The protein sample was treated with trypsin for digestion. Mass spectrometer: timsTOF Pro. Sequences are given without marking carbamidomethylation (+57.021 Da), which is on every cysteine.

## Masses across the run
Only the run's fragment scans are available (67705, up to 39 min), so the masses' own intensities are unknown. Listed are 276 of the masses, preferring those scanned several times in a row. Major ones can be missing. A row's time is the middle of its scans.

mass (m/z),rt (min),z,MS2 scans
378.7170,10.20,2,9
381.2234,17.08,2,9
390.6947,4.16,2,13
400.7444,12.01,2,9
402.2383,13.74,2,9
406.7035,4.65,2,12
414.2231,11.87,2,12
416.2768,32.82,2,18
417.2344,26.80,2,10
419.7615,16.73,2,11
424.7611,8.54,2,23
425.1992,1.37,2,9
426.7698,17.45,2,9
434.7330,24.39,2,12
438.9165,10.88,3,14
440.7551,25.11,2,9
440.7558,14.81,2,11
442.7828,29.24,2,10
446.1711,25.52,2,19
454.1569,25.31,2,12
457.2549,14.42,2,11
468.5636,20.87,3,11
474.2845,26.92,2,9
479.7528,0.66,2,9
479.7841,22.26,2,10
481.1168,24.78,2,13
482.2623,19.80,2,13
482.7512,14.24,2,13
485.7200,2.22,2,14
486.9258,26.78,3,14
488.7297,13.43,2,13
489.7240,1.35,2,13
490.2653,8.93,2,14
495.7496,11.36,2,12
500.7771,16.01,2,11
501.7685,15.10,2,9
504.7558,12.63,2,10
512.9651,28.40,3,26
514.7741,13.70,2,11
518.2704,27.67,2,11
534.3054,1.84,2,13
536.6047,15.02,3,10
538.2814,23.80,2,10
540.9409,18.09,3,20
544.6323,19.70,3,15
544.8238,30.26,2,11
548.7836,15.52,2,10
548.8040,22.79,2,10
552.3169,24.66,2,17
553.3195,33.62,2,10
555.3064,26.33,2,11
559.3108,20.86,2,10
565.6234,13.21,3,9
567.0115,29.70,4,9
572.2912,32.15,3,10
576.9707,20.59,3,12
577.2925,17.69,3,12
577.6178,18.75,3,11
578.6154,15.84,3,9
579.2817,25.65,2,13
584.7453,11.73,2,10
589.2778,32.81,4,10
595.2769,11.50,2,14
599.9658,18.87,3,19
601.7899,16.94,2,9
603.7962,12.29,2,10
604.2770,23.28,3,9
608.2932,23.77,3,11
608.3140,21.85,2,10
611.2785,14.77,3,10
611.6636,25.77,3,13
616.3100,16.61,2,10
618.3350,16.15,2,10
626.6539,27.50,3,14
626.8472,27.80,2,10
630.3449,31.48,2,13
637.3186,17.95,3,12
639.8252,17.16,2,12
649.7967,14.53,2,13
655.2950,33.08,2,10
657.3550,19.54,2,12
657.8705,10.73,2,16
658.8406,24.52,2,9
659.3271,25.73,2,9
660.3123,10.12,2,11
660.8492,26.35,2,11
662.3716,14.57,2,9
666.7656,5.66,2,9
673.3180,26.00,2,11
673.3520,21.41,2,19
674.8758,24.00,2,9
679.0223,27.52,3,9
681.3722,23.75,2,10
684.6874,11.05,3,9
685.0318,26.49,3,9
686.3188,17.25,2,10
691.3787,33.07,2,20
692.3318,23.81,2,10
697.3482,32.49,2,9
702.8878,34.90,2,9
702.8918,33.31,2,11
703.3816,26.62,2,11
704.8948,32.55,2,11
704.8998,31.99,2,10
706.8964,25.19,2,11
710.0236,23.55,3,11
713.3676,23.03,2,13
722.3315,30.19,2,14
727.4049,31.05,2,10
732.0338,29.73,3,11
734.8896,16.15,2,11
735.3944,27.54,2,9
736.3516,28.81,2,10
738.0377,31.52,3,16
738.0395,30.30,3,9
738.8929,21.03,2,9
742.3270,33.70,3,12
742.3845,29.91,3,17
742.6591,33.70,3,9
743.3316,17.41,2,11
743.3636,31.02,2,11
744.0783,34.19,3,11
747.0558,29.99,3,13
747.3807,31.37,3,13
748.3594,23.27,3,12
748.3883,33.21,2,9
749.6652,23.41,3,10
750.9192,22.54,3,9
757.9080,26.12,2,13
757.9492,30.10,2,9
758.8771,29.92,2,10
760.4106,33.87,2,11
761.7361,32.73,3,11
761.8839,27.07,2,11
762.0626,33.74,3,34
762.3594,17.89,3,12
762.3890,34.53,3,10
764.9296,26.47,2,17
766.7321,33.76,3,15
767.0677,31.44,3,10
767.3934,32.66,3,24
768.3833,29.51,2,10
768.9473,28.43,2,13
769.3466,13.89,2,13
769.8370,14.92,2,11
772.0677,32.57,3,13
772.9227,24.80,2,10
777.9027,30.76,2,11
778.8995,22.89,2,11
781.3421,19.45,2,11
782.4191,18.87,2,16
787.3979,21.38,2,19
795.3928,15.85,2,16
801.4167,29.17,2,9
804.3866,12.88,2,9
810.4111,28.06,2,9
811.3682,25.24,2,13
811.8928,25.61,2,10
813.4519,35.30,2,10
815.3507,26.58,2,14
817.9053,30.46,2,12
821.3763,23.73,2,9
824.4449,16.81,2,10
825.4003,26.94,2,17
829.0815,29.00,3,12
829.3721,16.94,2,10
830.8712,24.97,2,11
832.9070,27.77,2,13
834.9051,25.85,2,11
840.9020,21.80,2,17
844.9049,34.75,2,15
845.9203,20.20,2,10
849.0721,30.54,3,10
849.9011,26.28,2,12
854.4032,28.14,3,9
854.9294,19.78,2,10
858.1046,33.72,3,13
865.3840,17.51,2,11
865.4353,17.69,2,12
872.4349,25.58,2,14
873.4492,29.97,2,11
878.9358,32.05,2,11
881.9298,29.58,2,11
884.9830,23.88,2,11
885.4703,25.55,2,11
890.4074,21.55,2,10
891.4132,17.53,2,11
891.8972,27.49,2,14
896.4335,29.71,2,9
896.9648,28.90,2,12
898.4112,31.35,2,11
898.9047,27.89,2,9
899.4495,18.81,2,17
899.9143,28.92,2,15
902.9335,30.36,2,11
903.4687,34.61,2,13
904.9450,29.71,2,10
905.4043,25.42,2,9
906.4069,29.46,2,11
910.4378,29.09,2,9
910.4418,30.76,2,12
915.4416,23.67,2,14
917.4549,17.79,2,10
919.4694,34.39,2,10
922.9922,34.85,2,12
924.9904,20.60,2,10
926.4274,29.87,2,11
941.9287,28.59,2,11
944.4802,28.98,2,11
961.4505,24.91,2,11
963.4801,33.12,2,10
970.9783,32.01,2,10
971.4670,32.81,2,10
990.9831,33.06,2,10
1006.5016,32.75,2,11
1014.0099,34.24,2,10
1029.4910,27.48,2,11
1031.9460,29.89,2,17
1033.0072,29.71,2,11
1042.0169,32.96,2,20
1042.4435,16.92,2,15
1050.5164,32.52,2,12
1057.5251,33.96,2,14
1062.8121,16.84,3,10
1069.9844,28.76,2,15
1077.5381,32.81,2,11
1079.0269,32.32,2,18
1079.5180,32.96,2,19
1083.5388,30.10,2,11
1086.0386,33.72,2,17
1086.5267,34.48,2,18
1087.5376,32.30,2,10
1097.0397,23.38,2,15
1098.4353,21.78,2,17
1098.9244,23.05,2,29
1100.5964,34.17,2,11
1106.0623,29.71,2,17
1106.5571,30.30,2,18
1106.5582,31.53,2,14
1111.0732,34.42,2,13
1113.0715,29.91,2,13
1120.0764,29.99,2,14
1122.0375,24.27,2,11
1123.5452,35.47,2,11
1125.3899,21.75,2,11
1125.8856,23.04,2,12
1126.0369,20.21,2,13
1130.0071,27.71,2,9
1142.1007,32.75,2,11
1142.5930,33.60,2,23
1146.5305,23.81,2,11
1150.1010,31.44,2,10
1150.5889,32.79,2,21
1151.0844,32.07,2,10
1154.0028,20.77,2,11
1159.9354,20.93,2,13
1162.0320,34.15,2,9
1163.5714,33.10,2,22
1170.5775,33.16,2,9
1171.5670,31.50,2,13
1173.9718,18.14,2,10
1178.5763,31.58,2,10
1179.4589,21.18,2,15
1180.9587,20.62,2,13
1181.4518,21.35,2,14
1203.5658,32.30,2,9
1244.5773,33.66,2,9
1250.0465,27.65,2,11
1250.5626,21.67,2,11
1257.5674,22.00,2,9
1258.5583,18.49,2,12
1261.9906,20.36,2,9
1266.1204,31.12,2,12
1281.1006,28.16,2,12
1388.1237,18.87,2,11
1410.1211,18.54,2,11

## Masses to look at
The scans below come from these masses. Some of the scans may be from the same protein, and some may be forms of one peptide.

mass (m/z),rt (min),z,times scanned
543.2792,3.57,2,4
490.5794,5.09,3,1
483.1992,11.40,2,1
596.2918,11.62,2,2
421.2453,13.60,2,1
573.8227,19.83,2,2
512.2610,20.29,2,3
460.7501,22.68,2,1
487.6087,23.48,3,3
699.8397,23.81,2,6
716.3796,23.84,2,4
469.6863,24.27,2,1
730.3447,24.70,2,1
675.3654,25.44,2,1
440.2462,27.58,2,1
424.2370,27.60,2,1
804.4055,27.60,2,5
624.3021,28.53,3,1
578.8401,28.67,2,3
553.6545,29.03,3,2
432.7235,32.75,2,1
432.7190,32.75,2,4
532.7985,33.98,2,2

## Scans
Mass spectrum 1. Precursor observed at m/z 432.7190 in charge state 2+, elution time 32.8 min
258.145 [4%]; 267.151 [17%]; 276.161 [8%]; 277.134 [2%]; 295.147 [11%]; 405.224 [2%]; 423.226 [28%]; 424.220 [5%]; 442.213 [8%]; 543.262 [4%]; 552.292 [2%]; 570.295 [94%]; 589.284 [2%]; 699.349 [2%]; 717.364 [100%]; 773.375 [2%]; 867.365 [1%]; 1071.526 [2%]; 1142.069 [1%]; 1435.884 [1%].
Assignments: -
Candidate: unassigned

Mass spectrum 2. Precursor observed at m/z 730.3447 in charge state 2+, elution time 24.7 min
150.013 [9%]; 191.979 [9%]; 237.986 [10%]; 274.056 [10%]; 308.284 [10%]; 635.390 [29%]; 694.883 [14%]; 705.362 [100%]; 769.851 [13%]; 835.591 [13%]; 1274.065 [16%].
Assignments: -
Candidate: unknown

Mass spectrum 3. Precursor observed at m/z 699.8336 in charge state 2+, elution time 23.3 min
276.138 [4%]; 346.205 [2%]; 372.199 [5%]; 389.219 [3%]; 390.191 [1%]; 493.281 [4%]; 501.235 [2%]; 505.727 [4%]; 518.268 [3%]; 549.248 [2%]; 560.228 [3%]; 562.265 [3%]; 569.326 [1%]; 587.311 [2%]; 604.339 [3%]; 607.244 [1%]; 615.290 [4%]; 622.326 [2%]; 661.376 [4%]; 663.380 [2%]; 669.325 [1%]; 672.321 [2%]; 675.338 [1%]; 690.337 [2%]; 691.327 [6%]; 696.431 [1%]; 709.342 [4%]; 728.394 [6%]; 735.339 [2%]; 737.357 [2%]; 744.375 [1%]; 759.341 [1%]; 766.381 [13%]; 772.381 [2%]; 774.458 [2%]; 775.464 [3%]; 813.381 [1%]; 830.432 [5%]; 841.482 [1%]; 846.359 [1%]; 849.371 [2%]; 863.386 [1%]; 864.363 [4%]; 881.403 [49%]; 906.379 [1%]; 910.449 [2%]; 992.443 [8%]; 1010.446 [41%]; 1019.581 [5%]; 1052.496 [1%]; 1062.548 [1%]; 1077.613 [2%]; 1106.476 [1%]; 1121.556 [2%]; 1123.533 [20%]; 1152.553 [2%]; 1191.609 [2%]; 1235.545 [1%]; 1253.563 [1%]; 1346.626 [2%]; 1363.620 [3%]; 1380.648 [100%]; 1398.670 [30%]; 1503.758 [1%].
Assignments:
346.205  y3
493.281  y4
622.326  y5
709.342  y6
766.381  y7
881.403  y8
1010.446  y9
505.727  y9(2+)
1123.533  y10
562.265  y10(2+)
276.138  b2
389.219  b3
518.268  b4
906.379  b8
863.386  y8-H2O
864.363  y8-NH3
992.443  y9-H2O
1253.563  y11-NH3
372.199  b3-NH3
501.235  b4-NH3
759.341  b7-H2O
1106.476  b10-H2O
1235.545  b11-NH3
691.327  precursor-NH3(2+)
Candidate: QFIEN(deam)GSEFAQK - very strong, 99%

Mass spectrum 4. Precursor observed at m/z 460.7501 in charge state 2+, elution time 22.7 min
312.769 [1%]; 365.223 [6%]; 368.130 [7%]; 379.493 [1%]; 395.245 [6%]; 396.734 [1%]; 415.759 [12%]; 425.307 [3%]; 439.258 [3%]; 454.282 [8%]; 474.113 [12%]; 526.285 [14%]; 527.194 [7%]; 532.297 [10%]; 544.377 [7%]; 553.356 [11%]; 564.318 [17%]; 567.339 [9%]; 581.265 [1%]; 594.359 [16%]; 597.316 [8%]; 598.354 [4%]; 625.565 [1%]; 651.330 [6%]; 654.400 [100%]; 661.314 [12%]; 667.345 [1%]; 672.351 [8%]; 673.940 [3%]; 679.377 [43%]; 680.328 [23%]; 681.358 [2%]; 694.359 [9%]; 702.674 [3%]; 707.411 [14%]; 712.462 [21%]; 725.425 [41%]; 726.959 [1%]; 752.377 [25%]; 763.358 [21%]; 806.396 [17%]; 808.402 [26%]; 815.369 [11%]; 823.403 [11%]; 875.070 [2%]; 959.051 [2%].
Assignments: -
Candidate: not identified

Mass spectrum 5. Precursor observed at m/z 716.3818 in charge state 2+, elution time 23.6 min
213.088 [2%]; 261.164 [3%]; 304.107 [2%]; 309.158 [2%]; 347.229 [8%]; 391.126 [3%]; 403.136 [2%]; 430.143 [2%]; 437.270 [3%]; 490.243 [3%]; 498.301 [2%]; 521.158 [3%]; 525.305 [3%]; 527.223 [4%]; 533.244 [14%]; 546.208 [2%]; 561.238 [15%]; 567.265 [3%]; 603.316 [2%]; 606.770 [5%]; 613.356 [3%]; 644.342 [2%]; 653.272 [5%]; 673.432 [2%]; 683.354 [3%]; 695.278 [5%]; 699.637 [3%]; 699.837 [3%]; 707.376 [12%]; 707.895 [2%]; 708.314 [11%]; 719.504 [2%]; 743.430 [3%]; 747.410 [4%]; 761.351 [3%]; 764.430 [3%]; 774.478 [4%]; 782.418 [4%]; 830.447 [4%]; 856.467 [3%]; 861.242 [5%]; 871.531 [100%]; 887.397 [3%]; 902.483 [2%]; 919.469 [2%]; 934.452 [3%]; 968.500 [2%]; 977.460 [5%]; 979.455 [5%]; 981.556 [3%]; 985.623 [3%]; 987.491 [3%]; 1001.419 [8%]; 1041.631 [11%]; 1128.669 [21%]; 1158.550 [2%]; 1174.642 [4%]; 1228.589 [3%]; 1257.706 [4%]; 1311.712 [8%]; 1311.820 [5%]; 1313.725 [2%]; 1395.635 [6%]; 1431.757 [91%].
Assignments: -
Candidate: no peptide assigned

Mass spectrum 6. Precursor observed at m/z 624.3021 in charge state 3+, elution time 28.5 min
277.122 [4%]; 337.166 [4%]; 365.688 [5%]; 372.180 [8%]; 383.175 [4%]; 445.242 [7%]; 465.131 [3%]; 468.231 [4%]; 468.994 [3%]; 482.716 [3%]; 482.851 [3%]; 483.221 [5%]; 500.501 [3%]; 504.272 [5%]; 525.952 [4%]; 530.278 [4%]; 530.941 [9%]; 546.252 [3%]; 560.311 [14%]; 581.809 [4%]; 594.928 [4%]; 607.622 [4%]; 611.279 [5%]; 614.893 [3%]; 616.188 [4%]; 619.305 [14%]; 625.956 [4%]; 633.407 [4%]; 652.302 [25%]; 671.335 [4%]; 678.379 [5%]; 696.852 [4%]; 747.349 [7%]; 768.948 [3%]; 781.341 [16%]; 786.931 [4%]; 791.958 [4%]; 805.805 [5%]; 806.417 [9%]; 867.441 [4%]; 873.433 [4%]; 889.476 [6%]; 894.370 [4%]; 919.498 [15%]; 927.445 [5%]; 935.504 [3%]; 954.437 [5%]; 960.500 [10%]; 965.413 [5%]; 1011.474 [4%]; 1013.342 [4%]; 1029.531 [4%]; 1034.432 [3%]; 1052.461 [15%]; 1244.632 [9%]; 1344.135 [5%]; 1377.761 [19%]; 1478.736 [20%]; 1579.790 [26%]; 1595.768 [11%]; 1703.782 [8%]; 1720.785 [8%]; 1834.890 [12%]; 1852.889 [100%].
Assignments:
560.311  y5
889.476  y8
445.242  y8(2+)
960.500  y9
1244.632  y11
1478.736  y13
1579.790  y14
671.335  y6-H2O
894.370  b7-NH3
965.413  b8-NH3
482.716  b8-H2O(2+)
483.221  b8-NH3(2+)
1052.461  b9-NH3
Candidate: QYTSFHFASLEDVQAK - moderate, 65%

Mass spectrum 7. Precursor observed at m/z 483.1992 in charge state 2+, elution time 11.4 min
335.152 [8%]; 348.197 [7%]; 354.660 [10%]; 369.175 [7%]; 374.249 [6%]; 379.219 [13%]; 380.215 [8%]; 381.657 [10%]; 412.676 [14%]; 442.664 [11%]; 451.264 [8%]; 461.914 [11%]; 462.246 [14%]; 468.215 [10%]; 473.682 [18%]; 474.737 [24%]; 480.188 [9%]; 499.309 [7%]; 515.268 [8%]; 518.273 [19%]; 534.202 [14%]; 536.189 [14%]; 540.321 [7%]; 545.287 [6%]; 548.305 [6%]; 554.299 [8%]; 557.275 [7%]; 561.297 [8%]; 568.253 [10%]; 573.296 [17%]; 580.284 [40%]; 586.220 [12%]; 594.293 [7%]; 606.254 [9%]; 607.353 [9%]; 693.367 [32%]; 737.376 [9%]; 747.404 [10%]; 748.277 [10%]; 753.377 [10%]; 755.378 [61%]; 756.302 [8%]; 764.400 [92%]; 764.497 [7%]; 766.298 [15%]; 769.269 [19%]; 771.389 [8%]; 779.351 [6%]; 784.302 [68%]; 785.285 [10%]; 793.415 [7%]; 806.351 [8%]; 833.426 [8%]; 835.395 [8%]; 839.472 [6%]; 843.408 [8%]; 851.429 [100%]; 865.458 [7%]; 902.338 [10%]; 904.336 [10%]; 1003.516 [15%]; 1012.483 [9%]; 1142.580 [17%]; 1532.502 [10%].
Assignments:
335.152  y2
766.298  y6
534.202  b5
748.277  y6-H2O
Candidate: AQSCSPCR - very weak, 30%

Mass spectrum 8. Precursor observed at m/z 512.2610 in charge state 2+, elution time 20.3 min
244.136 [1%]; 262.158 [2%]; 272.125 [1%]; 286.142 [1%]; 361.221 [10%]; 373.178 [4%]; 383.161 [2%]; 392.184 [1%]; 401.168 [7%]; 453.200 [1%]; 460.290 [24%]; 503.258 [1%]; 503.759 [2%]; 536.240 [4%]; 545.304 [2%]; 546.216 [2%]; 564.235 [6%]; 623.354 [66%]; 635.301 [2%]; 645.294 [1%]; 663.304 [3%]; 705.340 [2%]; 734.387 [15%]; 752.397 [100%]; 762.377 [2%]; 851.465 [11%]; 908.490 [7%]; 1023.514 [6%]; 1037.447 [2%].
Assignments: -
Candidate: not identified

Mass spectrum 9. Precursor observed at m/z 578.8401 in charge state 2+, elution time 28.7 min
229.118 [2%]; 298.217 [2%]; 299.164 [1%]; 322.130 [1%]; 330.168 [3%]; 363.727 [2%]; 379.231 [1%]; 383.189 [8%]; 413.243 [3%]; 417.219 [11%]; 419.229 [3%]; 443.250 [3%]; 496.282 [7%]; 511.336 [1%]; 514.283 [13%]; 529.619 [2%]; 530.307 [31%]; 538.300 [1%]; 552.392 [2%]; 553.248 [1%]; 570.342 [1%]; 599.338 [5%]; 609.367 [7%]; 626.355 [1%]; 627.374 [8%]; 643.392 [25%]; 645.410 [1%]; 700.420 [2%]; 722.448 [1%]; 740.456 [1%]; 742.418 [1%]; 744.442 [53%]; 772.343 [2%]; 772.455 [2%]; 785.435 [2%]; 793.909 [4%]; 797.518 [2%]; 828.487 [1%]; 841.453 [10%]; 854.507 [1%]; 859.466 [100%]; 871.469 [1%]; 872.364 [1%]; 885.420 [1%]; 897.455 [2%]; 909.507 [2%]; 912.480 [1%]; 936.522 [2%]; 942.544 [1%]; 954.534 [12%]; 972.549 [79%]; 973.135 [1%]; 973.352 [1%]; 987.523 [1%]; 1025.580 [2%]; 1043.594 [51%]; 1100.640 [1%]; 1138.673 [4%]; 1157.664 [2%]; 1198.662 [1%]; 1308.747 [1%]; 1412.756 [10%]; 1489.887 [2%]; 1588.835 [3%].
Assignments:
643.392  y5
744.442  y6
859.466  y7
972.549  y8
298.217  b3
413.243  b4
514.283  b5
626.355  y5-NH3
841.453  y7-H2O
954.534  y8-H2O
496.282  b5-H2O
229.118  LD internal
330.168  LDT internal
443.250  LLDT internal
Candidate: ALLDTQNLLR - moderate, 80%

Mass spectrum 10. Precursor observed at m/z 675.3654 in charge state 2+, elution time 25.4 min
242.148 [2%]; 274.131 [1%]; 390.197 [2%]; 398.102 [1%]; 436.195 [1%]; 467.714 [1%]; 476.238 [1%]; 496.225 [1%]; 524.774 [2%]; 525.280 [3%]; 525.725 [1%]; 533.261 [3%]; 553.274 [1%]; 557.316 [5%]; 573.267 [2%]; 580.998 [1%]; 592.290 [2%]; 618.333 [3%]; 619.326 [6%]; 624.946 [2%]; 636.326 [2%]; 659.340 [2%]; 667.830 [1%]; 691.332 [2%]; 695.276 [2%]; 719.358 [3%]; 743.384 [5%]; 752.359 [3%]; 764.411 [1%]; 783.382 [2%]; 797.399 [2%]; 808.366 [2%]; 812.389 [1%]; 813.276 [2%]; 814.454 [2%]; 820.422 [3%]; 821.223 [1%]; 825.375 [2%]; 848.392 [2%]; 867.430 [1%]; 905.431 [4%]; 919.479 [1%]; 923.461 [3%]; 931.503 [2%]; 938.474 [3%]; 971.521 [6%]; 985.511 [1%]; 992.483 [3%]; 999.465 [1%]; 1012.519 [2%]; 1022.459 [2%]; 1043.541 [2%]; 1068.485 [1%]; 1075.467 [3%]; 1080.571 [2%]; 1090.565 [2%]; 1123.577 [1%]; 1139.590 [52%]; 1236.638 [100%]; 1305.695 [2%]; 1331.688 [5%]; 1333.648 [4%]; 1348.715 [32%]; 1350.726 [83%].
Assignments: -
Candidate: unassigned

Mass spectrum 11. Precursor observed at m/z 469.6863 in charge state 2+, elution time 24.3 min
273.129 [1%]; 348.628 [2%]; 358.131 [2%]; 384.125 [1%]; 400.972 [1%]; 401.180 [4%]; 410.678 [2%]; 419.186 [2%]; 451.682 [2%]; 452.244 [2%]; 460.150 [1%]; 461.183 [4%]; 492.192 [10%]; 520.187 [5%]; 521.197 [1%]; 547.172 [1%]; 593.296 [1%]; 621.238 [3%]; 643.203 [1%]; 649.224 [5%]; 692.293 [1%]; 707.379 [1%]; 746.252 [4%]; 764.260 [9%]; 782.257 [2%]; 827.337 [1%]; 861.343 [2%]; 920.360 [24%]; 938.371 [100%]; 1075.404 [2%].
Assignments: -
Candidate: no reliable match

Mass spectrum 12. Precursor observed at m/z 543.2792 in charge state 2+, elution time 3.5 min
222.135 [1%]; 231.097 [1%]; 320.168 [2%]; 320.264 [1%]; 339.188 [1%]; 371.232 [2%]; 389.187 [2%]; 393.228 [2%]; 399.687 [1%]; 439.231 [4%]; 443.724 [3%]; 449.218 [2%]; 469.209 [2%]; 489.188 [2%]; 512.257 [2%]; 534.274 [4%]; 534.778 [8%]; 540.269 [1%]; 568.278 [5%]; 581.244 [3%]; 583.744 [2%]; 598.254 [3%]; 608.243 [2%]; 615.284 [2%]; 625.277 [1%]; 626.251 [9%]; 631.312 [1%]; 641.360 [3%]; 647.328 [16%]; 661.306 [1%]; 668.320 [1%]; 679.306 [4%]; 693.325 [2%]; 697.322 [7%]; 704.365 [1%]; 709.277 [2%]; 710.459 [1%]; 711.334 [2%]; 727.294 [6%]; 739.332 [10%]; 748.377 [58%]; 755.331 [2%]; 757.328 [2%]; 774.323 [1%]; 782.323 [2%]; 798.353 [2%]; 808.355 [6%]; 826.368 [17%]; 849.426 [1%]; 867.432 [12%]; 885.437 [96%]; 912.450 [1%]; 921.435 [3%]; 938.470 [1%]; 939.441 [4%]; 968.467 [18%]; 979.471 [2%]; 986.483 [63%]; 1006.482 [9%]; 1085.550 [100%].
Assignments:
885.437  y7
986.483  y8
568.278  b5
697.322  b6
826.368  b7
939.441  b8
371.232  y3-H2O
867.432  y7-H2O
968.467  y8-H2O
679.306  b6-H2O
808.355  b7-H2O
921.435  b8-H2O
534.274  precursor-H2O(2+)
1085.550  precursor
469.209  TFGY internal
Candidate: VTFGYEELK - very strong, 99%

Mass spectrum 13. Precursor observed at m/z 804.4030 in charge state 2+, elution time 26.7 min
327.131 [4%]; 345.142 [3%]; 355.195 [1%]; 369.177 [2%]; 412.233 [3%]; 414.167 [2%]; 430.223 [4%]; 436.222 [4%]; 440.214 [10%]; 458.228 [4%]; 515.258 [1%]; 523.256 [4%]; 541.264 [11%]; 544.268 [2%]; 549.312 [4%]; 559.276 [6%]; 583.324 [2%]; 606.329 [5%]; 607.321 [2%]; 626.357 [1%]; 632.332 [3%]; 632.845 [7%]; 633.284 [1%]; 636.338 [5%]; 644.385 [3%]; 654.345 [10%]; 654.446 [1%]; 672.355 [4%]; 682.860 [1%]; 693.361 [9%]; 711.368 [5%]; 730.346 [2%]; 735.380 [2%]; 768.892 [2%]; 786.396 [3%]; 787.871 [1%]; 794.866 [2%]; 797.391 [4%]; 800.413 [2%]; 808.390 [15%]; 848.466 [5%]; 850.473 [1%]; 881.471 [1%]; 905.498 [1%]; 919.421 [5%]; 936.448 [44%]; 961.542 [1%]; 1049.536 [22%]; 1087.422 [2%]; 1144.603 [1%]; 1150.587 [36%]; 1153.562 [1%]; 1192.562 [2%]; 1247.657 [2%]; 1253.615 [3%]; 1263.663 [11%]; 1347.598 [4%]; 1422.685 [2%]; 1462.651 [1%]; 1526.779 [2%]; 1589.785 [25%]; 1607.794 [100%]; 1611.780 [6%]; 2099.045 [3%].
Assignments:
693.361  y6
936.448  y8
1049.536  y9
559.276  b5
672.355  b6
458.228  b8(2+)
919.421  y8-NH3
541.264  b5-H2O
654.345  b6-H2O
1607.794  precursor
Candidate: ETKEALENMNSTLK - weak, 50%

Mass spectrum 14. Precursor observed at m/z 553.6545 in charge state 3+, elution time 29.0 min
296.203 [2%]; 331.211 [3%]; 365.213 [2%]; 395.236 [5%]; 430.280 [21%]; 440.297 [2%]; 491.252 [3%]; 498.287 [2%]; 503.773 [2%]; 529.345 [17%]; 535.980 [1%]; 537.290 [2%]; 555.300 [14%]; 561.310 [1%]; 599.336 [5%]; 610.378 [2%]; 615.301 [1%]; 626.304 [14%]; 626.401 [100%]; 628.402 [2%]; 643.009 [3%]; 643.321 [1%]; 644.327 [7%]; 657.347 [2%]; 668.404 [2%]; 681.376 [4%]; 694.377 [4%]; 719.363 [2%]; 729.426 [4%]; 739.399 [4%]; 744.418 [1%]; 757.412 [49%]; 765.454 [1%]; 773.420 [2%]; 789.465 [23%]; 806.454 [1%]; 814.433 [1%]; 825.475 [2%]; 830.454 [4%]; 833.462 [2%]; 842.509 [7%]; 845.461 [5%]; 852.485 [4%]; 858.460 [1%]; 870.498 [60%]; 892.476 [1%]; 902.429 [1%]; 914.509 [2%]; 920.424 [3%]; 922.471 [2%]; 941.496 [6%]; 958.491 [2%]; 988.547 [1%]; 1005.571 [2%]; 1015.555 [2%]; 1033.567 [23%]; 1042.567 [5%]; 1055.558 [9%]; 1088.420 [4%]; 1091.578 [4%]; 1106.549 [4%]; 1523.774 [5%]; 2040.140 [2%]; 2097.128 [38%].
Assignments:
529.345  y5
789.465  y7
395.236  y7(2+)
644.327  b5
757.412  b6
870.498  b7
626.304  b5-H2O
739.399  b6-H2O
852.485  b7-H2O
Candidate: AWLLCLLM(ox)LGLALR - weak, 45%

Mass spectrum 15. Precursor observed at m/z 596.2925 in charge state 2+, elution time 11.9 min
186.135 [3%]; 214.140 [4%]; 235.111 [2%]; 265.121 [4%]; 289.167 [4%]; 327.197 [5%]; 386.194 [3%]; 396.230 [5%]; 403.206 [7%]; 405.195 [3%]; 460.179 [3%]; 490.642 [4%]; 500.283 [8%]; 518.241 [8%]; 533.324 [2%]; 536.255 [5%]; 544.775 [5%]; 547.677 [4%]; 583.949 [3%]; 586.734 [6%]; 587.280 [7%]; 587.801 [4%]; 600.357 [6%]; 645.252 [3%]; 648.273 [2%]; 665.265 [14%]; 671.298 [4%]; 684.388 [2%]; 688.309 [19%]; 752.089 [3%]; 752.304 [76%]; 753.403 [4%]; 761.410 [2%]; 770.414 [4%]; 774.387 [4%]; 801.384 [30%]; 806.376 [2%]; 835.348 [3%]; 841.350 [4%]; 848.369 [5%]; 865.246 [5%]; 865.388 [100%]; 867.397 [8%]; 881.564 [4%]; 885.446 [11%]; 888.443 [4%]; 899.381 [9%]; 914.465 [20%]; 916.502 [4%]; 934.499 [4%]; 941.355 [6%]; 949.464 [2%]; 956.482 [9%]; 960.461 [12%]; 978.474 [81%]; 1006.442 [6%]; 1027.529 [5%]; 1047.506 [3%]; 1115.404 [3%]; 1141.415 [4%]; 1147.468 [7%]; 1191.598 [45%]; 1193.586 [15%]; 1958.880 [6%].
Assignments:
289.167  y2
403.206  y3
518.241  y4
665.265  y5
752.304  y6
865.388  y7
978.474  y8
327.197  b3
688.309  y6-CH4SO
801.384  y7-CH4SO
848.369  y7-NH3
960.461  y8-H2O
587.280  precursor-H2O(2+)
Candidate: NVILSM(ox)DNNR - very strong, 99%

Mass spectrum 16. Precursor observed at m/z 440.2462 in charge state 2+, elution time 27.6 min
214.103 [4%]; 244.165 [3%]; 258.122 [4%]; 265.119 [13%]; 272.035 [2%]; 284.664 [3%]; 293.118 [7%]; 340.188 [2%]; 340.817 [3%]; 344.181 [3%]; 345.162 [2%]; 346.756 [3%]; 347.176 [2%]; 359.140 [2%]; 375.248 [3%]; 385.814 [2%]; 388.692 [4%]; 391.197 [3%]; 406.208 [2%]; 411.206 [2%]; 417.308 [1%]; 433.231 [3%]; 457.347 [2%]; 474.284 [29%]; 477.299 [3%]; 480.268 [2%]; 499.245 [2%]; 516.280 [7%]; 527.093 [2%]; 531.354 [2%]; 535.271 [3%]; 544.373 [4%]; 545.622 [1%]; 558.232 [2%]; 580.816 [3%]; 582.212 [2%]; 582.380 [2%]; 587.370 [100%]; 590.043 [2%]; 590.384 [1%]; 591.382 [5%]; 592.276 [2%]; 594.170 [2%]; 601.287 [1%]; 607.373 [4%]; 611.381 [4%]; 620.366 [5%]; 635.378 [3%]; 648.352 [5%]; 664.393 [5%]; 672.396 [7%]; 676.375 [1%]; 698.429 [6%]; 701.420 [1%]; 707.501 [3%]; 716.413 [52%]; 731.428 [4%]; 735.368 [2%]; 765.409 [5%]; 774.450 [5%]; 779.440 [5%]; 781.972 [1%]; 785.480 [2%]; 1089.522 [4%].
Assignments: -
Candidate: no peptide assigned

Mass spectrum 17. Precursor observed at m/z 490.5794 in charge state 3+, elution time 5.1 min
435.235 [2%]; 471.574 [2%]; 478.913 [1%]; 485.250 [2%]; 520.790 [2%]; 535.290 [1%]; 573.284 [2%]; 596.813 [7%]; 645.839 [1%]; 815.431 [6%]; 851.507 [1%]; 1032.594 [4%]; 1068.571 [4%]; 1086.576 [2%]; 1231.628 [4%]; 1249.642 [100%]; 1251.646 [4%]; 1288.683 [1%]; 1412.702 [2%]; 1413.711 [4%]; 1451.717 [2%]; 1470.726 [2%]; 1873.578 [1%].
Assignments:
535.290  y5
1249.642  y12
1412.702  y13
1231.628  y12-H2O
Candidate: GYTGANQSRMAVSK - weak, 60%

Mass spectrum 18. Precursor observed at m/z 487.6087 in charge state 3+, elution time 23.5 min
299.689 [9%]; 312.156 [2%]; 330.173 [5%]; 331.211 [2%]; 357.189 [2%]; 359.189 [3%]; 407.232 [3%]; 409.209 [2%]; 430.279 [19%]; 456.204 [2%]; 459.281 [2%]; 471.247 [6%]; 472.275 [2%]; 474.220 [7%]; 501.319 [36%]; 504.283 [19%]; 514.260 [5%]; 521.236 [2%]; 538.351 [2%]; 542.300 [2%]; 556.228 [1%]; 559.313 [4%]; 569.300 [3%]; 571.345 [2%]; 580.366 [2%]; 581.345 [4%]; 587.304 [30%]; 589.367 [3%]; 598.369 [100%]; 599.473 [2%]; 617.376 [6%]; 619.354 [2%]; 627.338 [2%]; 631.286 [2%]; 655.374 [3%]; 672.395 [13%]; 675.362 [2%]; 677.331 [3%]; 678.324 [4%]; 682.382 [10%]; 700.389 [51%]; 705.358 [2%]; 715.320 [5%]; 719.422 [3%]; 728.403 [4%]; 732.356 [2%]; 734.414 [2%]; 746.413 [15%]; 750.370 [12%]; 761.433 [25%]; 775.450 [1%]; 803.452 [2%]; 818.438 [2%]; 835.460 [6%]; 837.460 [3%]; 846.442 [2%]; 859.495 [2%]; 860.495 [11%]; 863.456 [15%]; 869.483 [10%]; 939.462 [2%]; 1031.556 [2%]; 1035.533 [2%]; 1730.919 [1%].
Assignments:
504.283  b4
617.376  b5
746.413  b6
359.189  y4-NH3
728.403  b6-H2O
589.367  a5
Candidate: FVEKLEPIGAAASK as its M+1 isotope - very weak, 25%

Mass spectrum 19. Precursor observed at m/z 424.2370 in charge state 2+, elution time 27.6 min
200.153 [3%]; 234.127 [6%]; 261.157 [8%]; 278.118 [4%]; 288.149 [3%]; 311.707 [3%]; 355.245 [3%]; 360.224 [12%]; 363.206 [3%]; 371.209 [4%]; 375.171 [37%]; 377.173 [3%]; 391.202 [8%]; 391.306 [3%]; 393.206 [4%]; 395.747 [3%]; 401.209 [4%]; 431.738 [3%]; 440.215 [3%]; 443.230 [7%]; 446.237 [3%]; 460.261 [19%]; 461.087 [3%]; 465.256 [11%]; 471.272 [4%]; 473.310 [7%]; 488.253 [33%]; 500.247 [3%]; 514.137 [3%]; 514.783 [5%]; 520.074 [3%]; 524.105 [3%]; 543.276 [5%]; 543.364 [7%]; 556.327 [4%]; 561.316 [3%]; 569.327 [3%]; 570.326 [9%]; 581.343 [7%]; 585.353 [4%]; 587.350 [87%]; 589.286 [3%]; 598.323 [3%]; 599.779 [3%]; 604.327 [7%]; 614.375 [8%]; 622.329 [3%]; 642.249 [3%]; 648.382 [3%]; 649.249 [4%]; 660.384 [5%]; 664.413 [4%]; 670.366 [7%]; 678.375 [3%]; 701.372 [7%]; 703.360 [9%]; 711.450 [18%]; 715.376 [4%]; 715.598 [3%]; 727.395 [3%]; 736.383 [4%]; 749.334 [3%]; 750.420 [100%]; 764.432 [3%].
Assignments:
261.157  y2
360.224  y3
473.310  y4
587.350  y5
375.171  b3
488.253  b4
701.372  b6
570.326  y5-NH3
460.261  a4
Candidate: LM(ox)NIVNK - weak, 45%

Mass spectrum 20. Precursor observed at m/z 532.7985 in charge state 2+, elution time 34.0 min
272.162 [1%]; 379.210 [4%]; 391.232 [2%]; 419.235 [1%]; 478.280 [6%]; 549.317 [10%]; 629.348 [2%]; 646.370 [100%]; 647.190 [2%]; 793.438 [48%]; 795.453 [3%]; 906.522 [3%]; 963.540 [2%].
Assignments:
419.235  b3
646.370  b5
629.348  b5-NH3
Candidate: VYRRAGSQK - moderate, 70%

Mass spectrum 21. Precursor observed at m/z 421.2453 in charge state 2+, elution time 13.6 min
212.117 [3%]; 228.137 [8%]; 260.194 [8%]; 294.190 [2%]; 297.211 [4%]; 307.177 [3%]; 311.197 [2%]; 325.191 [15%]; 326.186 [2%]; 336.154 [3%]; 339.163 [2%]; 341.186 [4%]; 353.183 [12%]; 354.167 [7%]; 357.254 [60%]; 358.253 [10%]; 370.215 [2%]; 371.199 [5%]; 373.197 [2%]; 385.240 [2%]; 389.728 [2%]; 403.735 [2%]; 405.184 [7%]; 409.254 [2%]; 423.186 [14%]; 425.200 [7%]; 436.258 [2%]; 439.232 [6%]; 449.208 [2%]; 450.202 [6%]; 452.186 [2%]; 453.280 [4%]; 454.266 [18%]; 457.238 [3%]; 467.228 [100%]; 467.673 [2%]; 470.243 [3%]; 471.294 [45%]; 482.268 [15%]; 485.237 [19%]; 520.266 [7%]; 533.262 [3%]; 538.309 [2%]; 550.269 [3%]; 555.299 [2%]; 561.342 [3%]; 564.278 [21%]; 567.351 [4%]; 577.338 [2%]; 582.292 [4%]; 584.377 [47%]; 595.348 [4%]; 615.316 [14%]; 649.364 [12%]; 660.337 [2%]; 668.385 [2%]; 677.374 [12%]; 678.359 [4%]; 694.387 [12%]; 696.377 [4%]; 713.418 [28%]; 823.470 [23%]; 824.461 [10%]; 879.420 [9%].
Assignments:
260.194  y2
357.254  y3
471.294  y4
584.377  y5
713.418  y6
371.199  b3
485.237  b4
582.292  b5
453.280  y4-H2O
454.266  y4-NH3
567.351  y5-NH3
353.183  b3-H2O
354.167  b3-NH3
467.228  b4-H2O
564.278  b5-H2O
677.374  b6-H2O
678.359  b6-NH3
228.137  LN internal
Candidate: QELNPLK - very strong, 99%

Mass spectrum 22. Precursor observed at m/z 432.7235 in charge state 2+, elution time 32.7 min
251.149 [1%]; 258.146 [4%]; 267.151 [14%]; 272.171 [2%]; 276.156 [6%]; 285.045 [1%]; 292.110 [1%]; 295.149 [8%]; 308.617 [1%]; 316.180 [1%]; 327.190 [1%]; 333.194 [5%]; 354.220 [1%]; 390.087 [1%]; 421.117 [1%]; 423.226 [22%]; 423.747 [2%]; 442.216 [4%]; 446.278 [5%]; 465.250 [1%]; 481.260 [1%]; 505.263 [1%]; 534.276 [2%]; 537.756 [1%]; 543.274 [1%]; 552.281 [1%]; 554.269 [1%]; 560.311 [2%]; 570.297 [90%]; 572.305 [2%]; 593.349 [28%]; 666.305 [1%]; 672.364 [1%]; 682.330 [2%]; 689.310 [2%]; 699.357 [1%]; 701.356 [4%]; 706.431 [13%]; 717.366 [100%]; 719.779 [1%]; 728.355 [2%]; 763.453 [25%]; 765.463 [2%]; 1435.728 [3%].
Assignments: -
Candidate: no peptide assigned

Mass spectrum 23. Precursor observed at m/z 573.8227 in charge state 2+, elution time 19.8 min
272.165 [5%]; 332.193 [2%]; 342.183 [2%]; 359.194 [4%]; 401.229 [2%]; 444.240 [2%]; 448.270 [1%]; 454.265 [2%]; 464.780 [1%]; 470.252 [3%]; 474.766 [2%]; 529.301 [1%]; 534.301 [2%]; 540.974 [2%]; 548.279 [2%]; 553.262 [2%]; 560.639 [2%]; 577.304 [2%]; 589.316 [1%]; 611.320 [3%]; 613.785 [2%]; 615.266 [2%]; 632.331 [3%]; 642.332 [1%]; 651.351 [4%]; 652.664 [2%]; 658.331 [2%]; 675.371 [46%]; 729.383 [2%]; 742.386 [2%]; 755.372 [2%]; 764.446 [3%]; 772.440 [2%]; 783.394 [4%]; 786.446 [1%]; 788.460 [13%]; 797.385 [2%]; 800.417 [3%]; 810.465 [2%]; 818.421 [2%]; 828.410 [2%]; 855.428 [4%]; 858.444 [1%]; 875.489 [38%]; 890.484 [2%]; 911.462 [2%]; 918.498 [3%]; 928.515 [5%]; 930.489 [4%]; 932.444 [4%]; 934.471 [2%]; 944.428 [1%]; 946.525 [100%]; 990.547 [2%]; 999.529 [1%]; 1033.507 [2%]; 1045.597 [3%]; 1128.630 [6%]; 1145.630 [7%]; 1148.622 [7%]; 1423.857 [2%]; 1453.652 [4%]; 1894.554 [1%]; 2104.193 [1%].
Assignments:
448.270  y4
788.460  y7
875.489  y8
946.525  y9
272.165  b3
359.194  b4
858.444  y8-NH3
928.515  y9-H2O
553.262  b6-H2O
Candidate: VTASPDKVTKT - strong, 85%

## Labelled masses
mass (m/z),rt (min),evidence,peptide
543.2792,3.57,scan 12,VTFGYEELK
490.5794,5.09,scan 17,GYTGANQSRMAVSK (uncertain)
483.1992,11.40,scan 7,AQSCSPCR (only a guess)
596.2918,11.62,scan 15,NVILSM(ox)DNNR
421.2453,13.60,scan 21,QELNPLK
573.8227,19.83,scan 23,VTASPDKVTKT
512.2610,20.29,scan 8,no label
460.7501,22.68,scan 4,no label
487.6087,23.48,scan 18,FVEKLEPIGAAASK as its M+1 isotope (only a guess)
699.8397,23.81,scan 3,QFIEN(deam)GSEFAQK
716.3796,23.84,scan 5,no label
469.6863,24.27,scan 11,no label
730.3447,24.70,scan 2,no label
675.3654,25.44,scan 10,no label
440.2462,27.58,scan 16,no label
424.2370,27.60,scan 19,LM(ox)NIVNK (only a guess)
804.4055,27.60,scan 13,ETKEALENMNSTLK (uncertain)
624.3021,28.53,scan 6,QYTSFHFASLEDVQAK (uncertain)
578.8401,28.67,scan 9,ALLDTQNLLR (uncertain)
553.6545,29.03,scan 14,AWLLCLLM(ox)LGLALR (only a guess)
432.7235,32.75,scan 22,no label
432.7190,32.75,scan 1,no label
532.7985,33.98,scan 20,VYRRAGSQK (uncertain)